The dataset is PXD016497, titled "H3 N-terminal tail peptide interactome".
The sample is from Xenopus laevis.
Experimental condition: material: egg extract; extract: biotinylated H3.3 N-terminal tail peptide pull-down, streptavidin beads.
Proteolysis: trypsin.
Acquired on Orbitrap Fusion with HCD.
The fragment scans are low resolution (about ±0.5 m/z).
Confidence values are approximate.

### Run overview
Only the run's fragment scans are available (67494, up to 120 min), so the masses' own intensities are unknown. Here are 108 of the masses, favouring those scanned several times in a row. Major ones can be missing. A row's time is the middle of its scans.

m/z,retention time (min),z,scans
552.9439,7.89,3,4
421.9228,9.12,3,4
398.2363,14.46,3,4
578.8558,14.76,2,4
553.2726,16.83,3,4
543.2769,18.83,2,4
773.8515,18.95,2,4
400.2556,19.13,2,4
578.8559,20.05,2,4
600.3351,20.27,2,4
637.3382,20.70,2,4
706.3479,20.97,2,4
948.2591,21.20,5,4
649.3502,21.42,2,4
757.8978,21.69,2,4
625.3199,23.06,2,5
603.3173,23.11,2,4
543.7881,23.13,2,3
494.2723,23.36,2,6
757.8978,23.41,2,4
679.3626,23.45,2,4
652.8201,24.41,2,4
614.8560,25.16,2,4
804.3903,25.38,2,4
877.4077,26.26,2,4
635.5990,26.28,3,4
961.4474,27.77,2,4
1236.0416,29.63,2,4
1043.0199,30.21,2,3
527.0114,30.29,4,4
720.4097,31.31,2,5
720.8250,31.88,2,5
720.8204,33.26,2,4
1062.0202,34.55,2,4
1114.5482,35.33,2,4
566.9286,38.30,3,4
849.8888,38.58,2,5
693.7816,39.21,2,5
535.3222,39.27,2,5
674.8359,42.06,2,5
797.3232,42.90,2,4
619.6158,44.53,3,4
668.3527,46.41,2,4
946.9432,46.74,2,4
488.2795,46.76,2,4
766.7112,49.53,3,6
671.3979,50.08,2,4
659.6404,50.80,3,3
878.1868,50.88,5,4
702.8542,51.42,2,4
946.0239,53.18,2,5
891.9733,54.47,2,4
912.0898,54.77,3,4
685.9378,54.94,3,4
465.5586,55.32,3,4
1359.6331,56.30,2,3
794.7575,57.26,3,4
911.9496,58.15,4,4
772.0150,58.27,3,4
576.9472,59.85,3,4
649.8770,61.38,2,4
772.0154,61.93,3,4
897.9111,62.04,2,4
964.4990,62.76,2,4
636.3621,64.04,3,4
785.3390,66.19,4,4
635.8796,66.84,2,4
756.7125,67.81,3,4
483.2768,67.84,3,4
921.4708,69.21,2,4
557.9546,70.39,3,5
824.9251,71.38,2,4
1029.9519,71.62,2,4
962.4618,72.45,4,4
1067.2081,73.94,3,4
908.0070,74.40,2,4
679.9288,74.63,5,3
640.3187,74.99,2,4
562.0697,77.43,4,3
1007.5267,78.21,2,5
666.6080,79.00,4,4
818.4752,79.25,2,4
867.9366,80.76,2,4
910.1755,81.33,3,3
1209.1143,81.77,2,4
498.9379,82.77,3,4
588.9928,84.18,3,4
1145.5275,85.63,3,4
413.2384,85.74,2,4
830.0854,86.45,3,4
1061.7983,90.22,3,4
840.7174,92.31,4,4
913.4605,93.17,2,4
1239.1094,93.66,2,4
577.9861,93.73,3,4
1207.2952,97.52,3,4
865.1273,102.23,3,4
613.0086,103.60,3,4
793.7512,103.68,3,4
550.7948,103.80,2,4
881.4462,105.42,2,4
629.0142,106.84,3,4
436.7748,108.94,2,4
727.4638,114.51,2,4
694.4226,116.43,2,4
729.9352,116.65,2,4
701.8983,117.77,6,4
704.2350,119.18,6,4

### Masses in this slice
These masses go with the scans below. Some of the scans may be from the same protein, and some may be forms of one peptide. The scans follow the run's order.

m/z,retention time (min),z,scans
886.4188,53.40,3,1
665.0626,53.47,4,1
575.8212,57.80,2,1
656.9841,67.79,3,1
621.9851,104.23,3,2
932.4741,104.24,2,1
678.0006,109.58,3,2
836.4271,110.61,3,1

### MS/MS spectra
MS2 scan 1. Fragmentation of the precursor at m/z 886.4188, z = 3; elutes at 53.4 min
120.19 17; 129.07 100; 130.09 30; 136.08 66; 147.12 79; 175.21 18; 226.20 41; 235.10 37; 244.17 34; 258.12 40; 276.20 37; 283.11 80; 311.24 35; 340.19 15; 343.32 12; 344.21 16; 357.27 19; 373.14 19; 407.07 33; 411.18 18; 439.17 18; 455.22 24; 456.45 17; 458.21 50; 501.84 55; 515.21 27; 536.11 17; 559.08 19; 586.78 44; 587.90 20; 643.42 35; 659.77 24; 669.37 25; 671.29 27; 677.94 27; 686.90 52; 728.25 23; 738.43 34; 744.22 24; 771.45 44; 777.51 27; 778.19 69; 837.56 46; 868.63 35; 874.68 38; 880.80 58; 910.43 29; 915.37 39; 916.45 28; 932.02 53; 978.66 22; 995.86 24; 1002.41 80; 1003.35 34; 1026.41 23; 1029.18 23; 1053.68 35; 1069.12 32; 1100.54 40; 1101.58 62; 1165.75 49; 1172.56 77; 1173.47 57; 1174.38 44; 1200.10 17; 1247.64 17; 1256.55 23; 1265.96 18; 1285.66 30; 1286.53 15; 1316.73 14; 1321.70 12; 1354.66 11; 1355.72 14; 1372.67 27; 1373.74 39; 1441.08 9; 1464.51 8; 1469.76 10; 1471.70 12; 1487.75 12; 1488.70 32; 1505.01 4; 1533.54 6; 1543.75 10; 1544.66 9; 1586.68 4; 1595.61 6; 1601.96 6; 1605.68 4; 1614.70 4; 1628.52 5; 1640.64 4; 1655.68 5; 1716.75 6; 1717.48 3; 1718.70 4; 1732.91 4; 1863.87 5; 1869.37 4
Peak annotations: 147.12 = y1 +K; 276.20 = y2 +E; 407.07 = y3 +M; 778.19 = y6 +EQN; 915.37 = y7 +H; 1002.41 = y8 +S; 501.84 = y8 2+; 1172.56 = y10 +GL; 586.78 = y10 2+; 1487.75 = y13 +DSL; 744.22 = y13 2+; 874.68 = y15 2+ +FI; 932.02 = y16 2+ +D; 837.56 = y21 3+; 311.24 = b2 +FY; 439.17 = b3 +Q; 910.43 = b7; 1655.68 = b14; 1069.12 = b18 2+; 1256.55 = b21 2+ +NME; 129.07 = y1-H2O; 536.11 = b4-NH3; 283.11 = a2; 411.18 = a3; 458.21 = y12 3+ or y7 2+; 643.42 = y11 2+ or b10 2+; 677.94 = b11-H2O 2+ or y12-H2O 2+; 686.90 = b11 2+ or y12 2+; 995.86 = y17 2+ or b17-H2O 2+; 1285.66 = y11 or b10; 1354.66 = y12-H2O or b11-H2O; 1372.67 = y12 or b11; 136.08 = Imm-Y; 916.45 = y7 13C; 1003.35 = y8 13C; 1173.47 = y10 13C
Peptide: FYQNNKDFIDSLGLSHEQNMEK (confidence 99%)
Source protein: Eukaryotic translation initiation factor 3 subunit M (eif3m, Q7ZYU8)

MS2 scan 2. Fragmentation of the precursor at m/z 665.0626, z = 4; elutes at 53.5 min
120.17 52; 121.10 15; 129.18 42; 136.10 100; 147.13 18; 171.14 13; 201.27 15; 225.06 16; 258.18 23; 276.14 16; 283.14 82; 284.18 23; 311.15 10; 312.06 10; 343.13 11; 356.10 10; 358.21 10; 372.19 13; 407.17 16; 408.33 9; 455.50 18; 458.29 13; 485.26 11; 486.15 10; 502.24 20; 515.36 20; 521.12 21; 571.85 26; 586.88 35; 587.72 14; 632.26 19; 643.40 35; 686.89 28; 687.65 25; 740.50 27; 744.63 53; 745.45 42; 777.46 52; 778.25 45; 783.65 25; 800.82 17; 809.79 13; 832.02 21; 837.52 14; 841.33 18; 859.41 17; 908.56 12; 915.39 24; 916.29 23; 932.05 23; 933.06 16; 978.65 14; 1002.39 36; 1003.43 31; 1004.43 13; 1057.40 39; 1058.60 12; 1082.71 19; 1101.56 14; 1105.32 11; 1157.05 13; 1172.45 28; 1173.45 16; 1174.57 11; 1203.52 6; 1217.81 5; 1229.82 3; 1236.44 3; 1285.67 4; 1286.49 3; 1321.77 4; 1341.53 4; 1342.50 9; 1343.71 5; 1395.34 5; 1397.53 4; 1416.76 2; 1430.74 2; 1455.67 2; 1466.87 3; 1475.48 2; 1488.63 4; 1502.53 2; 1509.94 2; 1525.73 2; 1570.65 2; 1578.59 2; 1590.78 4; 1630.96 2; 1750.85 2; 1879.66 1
The same neutral mass as scan 1, in a different charge state and at about the same time. The peaks in common include scan 1's y3, y6, y7, y8, y10, y10 2+, y13 2+ and y16 2+.
Peak annotations: 147.13 = y1 +K; 276.14 = y2 +E; 407.17 = y3 +M; 521.12 = y4 +N; 778.25 = y6 +EQ; 915.39 = y7 +H; 1002.39 = y8 +S; 1172.45 = y10 +GL; 586.88 = y10 2+; 744.63 = y13 2+ +DSL; 800.82 = y14 2+ +I; 932.05 = y16 2+ +DF; 740.50 = y19 3+ +NNK; 311.15 = b2 +FY; 455.50 = b7 2+; 1057.40 = b8 +F; 129.18 = y1-H2O; 258.18 = y2-H2O; 632.26 = y5-NH3; 1525.73 = b13-NH3; 283.14 = a2; 458.29 = y7 2+ or y12 3+; 643.40 = y11 2+ or b10 2+; 686.89 = y12 2+ or b11 2+; 120.17 = Imm-F; 136.10 = Imm-Y; 1173.45 = y10 13C
Peptide: FYQNNKDFIDSLGLSHEQNMEK (confidence 99%)
Source protein: Eukaryotic translation initiation factor 3 subunit M (eif3m, Q7ZYU8)

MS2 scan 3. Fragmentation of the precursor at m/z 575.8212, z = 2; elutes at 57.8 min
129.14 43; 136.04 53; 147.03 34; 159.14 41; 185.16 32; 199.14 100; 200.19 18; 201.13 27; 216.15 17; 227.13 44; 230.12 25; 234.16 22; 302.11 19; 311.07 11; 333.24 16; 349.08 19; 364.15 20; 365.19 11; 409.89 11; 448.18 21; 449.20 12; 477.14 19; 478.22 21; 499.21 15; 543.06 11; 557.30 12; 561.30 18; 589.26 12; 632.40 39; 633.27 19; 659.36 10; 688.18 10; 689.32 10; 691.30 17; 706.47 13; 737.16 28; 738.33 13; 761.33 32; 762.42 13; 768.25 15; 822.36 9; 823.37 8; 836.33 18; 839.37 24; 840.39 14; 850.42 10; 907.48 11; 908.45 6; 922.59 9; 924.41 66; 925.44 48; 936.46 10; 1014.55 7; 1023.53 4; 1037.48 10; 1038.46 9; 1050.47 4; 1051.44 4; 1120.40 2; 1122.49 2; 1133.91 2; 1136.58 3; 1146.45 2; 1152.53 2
Peak annotations: 147.03 = y1 +K; 234.16 = y2 +S; 349.08 = y3 +D; 448.18 = y4 +V; 561.30 = y5 +L; 632.40 = y6 +A; 761.33 = y7 +E; 924.41 = y8 +Y; 1037.48 = y9 +L; 227.13 = b2 +LL; 129.14 = y1-H2O; 199.14 = a2; 136.04 = Imm-Y; 633.27 = y6 13C; 762.42 = y7 13C; 925.44 = y8 13C
Peptide: LLYEALVDSK (confidence 99%)
Source protein: a variant or close relative of Eukaryotic translation initiation factor 3 subunit M (eif3m, Q7ZYU8)

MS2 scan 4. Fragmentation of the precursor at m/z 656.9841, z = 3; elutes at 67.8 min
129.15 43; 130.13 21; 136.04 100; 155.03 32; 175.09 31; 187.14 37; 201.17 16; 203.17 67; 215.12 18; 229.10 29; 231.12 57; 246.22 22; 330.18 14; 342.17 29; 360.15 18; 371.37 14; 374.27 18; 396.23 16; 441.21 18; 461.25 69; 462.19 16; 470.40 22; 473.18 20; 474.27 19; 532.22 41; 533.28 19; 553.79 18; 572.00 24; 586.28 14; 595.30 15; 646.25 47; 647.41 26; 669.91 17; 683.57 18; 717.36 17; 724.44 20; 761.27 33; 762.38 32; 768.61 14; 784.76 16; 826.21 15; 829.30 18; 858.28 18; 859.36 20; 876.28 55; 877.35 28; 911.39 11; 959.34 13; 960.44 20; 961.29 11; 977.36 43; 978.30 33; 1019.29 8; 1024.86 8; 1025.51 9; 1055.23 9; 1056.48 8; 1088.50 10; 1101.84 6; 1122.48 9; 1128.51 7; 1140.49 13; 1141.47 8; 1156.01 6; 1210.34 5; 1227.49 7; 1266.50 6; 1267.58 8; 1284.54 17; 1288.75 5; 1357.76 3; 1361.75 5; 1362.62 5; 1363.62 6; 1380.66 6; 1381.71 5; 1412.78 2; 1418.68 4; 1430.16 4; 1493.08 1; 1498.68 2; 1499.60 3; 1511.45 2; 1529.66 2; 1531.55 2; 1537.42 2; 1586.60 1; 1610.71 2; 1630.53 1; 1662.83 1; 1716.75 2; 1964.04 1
Peak annotations: 175.09 = y1 +R; 246.22 = y2 +A; 374.27 = y3 +Q; 461.25 = y4 +S; 532.22 = y5 +A; 646.25 = y6 +N; 761.27 = y7 +D; 876.28 = y8 +D; 977.36 = y9 +T; 1140.49 = y10 +Y; 1227.49 = y11 +S; 1284.54 = y12 +G; 231.12 = b2 +VM; 330.18 = b3 +V; 829.30 = b8; 229.10 = y2-NH3; 858.28 = y8-H2O; 859.36 = y8-NH3; 959.34 = y9-H2O; 1210.34 = y11-NH3; 1266.50 = y12-H2O; 441.21 = b4-H2O; 724.44 = b7-H2O; 203.17 = a2; 136.04 = Imm-Y; 462.19 = y4 13C; 533.28 = y5 13C; 877.35 = y8 13C; 978.30 = y9 13C; 1141.47 = y10 13C
Peptide: VMVELLGSYTDDNASQAR (confidence 99%)
Source protein: Eukaryotic translation initiation factor 3 subunit M (eif3m, Q7ZYU8)

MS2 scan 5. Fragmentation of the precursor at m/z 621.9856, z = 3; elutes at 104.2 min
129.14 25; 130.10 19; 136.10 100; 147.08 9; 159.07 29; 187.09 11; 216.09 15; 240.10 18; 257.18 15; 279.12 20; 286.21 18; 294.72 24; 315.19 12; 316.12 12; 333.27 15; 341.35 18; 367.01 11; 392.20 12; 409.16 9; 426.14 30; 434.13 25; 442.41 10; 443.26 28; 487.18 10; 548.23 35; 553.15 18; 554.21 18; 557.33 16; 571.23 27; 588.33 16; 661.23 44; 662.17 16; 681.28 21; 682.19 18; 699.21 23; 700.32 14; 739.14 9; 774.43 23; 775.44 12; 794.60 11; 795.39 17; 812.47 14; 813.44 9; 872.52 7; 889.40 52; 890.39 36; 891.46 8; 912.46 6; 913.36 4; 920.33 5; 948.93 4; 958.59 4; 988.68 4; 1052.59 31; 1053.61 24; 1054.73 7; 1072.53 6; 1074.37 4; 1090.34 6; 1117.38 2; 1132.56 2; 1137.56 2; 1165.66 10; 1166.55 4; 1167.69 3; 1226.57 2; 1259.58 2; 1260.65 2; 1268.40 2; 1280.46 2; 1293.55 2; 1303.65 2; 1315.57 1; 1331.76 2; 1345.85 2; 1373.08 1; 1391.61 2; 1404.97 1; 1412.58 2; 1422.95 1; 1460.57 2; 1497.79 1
Peak annotations: 147.08 = y1 +K; 333.27 = y2 +W; 434.13 = y3 +T; 548.23 = y4 +N; 661.23 = y5 +L; 774.43 = y6 +I; 889.40 = y7 +D; 1052.59 = y8 +Y; 1165.66 = y9 +L; 1293.55 = y10 +Q; 257.18 = b2 +QQ; 443.26 = b3 +W; 571.23 = b4 +Q; 286.21 = b4 2+; 699.21 = b5 +Q; 812.47 = b6 +L; 1090.34 = b8 +YD; 315.19 = y2-H2O; 316.12 = y2-NH3; 872.52 = y7-NH3; 240.10 = b2-NH3; 426.14 = b3-NH3; 553.15 = b4-H2O; 554.21 = b4-NH3; 681.28 = b5-H2O; 1072.53 = b8-H2O; 129.14 = y1-H2O or b2 2+; 795.39 = b6-NH3 or y12-H2O 2+; 136.10 = Imm-Y; 159.07 = Imm-W; 662.17 = y5 13C; 775.44 = y6 13C; 813.44 = b6 13C; 890.39 = y7 13C; 1053.61 = y8 13C; 1166.55 = y9 13C
Peptide: QQWQQLYDILNTWK (confidence 99%)
Source protein: Eukaryotic translation initiation factor 3 subunit M (eif3m, Q7ZYU8)

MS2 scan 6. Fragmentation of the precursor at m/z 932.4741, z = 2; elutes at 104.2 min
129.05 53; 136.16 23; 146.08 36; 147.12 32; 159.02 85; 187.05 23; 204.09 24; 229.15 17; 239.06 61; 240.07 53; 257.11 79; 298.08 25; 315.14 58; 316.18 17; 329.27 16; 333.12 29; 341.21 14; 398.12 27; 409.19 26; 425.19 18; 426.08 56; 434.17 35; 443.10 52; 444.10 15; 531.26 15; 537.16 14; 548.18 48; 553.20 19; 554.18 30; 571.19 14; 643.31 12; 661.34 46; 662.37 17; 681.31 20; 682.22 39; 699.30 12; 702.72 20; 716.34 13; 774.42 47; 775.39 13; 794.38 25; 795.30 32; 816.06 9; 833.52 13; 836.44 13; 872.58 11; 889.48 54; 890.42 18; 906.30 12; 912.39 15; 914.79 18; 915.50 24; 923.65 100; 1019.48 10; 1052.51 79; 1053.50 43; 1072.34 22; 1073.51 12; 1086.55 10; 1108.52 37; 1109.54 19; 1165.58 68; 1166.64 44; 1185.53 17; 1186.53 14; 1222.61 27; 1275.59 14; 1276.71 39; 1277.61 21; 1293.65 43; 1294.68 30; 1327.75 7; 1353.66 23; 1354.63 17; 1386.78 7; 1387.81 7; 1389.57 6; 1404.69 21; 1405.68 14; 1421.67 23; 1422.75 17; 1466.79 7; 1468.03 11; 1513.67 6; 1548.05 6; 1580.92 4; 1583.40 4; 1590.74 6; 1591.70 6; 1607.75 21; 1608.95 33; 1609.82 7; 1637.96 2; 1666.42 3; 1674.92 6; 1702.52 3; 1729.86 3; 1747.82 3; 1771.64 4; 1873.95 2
Same neutral mass as scan 5, at another charge and at about the same time. Recurring here: scan 5's y3, y4, y5, y6, y7, y8, y9 and y10.
Peak annotations: 147.12 = y1 +K; 333.12 = y2 +W; 434.17 = y3 +T; 548.18 = y4 +N; 661.34 = y5 +L; 774.42 = y6 +I; 889.48 = y7 +D; 1052.51 = y8 +Y; 1165.58 = y9 +L; 1293.65 = y10 +Q; 1421.67 = y11 +Q; 1607.75 = y12 +W; 257.11 = b2 +QQ; 443.10 = b3 +W; 571.19 = b4 +Q; 699.30 = b5 +Q; 129.05 = y1-H2O; 315.14 = y2-H2O; 531.26 = y4-NH3; 643.31 = y5-H2O; 1275.59 = y10-H2O; 1404.69 = y11-NH3; 1590.74 = y12-NH3; 239.06 = b2-H2O; 425.19 = b3-H2O; 426.08 = b3-NH3; 553.20 = b4-H2O; 554.18 = b4-NH3; 681.31 = b5-H2O; 682.22 = b5-NH3; 794.38 = b6-H2O; 795.30 = b6-NH3; 1185.53 = b9-H2O; 1513.67 = b12-H2O; 229.15 = a2; 923.65 = parent-H2O 2+; 136.16 = Imm-Y; 159.02 = Imm-W; 444.10 = b3 13C; 662.37 = y5 13C; 775.39 = y6 13C; 890.42 = y7 13C; 1053.50 = y8 13C; 1166.64 = y9 13C; 1294.68 = y10 13C; 1405.68 = y11-NH3 13C; 1422.75 = y11 13C; 1591.70 = y12-NH3 13C
Peptide: QQWQQLYDILNTWK (confidence 99%)
Source protein: Eukaryotic translation initiation factor 3 subunit M (eif3m, Q7ZYU8)

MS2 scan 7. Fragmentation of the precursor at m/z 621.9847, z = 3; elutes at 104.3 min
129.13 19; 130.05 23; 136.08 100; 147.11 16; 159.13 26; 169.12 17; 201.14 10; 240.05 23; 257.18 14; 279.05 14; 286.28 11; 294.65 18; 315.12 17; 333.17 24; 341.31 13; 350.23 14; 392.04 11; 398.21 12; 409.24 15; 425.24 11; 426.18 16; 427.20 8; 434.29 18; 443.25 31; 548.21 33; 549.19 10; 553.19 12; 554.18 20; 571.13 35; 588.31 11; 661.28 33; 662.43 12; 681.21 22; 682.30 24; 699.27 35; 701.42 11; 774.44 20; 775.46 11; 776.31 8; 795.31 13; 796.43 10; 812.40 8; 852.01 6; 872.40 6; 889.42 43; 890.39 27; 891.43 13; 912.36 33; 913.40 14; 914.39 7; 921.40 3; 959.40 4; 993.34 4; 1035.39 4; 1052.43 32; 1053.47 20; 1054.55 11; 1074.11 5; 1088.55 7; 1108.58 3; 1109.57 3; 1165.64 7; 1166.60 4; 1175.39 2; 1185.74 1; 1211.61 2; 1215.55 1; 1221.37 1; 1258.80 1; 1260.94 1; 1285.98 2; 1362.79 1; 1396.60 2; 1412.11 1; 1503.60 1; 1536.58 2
Same neutral mass as scan 6, in a different charge state and at about the same time. The peaks in common include that scan's y2, y3, y4, y5, y6, y7, y8 and y9.
Peak annotations: 147.11 = y1 +K; 333.17 = y2 +W; 434.29 = y3 +T; 548.21 = y4 +N; 661.28 = y5 +L; 774.44 = y6 +I; 889.42 = y7 +D; 1052.43 = y8 +Y; 1165.64 = y9 +L; 257.18 = b2 +QQ; 443.25 = b3 +W; 571.13 = b4 +Q; 286.28 = b4 2+; 699.27 = b5 +Q; 350.23 = b5 2+; 812.40 = b6 +L; 130.05 = y1-NH3; 315.12 = y2-H2O; 872.40 = y7-NH3; 1035.39 = y8-NH3; 240.05 = b2-NH3; 425.24 = b3-H2O; 426.18 = b3-NH3; 553.19 = b4-H2O; 554.18 = b4-NH3; 681.21 = b5-H2O; 682.30 = b5-NH3; 795.31 = b6-NH3; 129.13 = y1-H2O or b2 2+; 136.08 = Imm-Y; 159.13 = Imm-W; 549.19 = y4 13C; 662.43 = y5 13C; 775.46 = y6 13C; 890.39 = y7 13C; 1053.47 = y8 13C; 1166.60 = y9 13C
Peptide: QQWQQLYDILNTWK (confidence 99%)
Source protein: Eukaryotic translation initiation factor 3 subunit M (eif3m, Q7ZYU8)

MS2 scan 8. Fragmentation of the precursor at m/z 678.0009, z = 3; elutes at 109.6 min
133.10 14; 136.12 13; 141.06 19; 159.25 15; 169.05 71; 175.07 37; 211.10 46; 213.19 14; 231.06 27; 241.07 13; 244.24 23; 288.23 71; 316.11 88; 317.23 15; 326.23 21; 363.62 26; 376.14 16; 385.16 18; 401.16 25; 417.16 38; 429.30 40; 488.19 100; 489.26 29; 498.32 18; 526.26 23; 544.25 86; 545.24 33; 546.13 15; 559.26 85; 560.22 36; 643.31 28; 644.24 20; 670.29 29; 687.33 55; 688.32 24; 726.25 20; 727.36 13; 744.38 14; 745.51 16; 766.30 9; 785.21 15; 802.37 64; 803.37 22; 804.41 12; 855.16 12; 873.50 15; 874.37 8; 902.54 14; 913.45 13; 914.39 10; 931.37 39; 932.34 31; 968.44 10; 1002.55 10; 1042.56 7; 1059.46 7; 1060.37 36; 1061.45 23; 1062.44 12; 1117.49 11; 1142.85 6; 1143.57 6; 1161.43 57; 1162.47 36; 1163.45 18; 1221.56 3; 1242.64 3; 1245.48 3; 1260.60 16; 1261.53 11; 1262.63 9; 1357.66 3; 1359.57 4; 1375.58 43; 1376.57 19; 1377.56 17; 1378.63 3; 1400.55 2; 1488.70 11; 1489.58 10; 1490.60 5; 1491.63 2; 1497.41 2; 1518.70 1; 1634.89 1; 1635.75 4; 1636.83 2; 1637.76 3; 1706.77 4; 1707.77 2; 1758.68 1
Peak annotations: 175.07 = y1 +R; 288.23 = y2 +L; 417.16 = y3 +E; 488.19 = y4 +A; 559.26 = y5 +A; 687.33 = y6 +Q; 802.37 = y7 +D; 931.37 = y8 +E; 1060.37 = y9 +E; 1161.43 = y10 +T; 1260.60 = y11 +V; 1375.58 = y12 +D; 1488.70 = y13 +I; 1635.75 = y14 +F; 1706.77 = y15 +A; 902.54 = y16 2+ +P; 326.23 = b3 +[Acetyl]-SVP; 544.25 = b5 +AF; 670.29 = y6-NH3; 913.45 = y8-H2O; 1042.56 = y9-H2O; 1143.57 = y10-H2O; 1242.64 = y11-H2O; 1357.66 = y12-H2O; 211.10 = b2-H2O; 526.26 = b5-H2O; 744.38 = a7; 489.26 = y4 13C; 545.24 = b5 13C; 560.22 = y5 13C; 803.37 = y7 13C; 1061.45 = y9 13C; 1162.47 = y10 13C; 1261.53 = y11 13C; 1376.57 = y12 13C; 1489.58 = y13 13C; 1636.83 = y14 13C; 1707.77 = y15 13C
Peptide: [Acetyl]-SVPAFIDVTEEDQAAELR (confidence 99%)
Source protein: Eukaryotic translation initiation factor 3 subunit M (eif3m, Q7ZYU8)

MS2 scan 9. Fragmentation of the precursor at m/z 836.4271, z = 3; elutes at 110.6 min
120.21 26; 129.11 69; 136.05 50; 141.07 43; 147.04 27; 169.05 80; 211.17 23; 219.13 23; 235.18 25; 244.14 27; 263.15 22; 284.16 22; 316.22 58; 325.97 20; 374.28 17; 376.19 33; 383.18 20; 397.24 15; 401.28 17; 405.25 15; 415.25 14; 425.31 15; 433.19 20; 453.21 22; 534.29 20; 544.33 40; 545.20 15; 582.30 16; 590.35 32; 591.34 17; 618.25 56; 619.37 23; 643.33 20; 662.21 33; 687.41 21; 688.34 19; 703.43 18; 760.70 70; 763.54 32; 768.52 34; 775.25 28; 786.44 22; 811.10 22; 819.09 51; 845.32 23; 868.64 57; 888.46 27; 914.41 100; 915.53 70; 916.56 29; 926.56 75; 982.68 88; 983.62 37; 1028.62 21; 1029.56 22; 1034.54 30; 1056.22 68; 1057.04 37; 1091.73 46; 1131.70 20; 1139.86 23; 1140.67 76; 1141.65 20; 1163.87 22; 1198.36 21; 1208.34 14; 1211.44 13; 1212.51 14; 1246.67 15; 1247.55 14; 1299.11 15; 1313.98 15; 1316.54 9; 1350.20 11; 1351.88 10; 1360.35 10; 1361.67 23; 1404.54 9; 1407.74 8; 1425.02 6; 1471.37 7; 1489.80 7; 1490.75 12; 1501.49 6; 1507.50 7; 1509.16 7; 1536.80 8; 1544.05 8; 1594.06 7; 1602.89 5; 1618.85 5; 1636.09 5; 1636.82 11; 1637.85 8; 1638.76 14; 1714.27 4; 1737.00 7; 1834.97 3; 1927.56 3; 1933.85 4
Against scan 8, the neutral mass is about 475.28 Da heavier. Recurring here: that scan's b5. Shifted by that mass: scan 8's y2 to 763.54 (y6 here), y5 to 1034.54 (y9 here), y10 to 1636.82 (y14 here).
Peak annotations: 147.04 = y1 +K; 763.54 = y6; 1034.54 = y9 +AAE; 768.52 = y13 2+; 1636.82 = y14 +T; 819.09 = y14 2+; 868.64 = y15 2+ +V; 982.68 = y17 2+ +ID; 1056.22 = y18 2+ +F; 1091.73 = y19 2+ +A; 760.70 = y20 3+ +P; 397.24 = b4; 544.33 = b5 +F; 129.11 = y1-H2O; 405.25 = y3-H2O; 1618.85 = y14-H2O; 211.17 = b2-H2O; 325.97 = y5 2+ or b3; 120.21 = Imm-F; 136.05 = Imm-Y; 545.20 = b5 13C; 1637.85 = y14 13C
Peptide: [Acetyl]-SVPAFIDVTEEDQAAELRAYLK (confidence 99%)
Source protein: Eukaryotic translation initiation factor 3 subunit M (eif3m, Q7ZYU8)

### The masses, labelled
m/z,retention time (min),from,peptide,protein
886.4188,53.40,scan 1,FYQNNKDFIDSLGLSHEQNMEK,eif3m
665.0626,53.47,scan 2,FYQNNKDFIDSLGLSHEQNMEK,eif3m
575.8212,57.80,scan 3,LLYEALVDSK,a variant or close relative of eif3m
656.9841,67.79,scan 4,VMVELLGSYTDDNASQAR,eif3m
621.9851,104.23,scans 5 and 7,QQWQQLYDILNTWK,eif3m
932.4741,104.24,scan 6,QQWQQLYDILNTWK,eif3m
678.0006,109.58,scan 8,[Acetyl]-SVPAFIDVTEEDQAAELR,eif3m
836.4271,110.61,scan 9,[Acetyl]-SVPAFIDVTEEDQAAELRAYLK,eif3m

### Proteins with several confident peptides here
- Scans 1, 2, 3, 4, 5, 6, 7, 8 and 9: 6 peptides of Eukaryotic translation initiation factor 3 subunit M (eif3m, Q7ZYU8) or of its close relatives.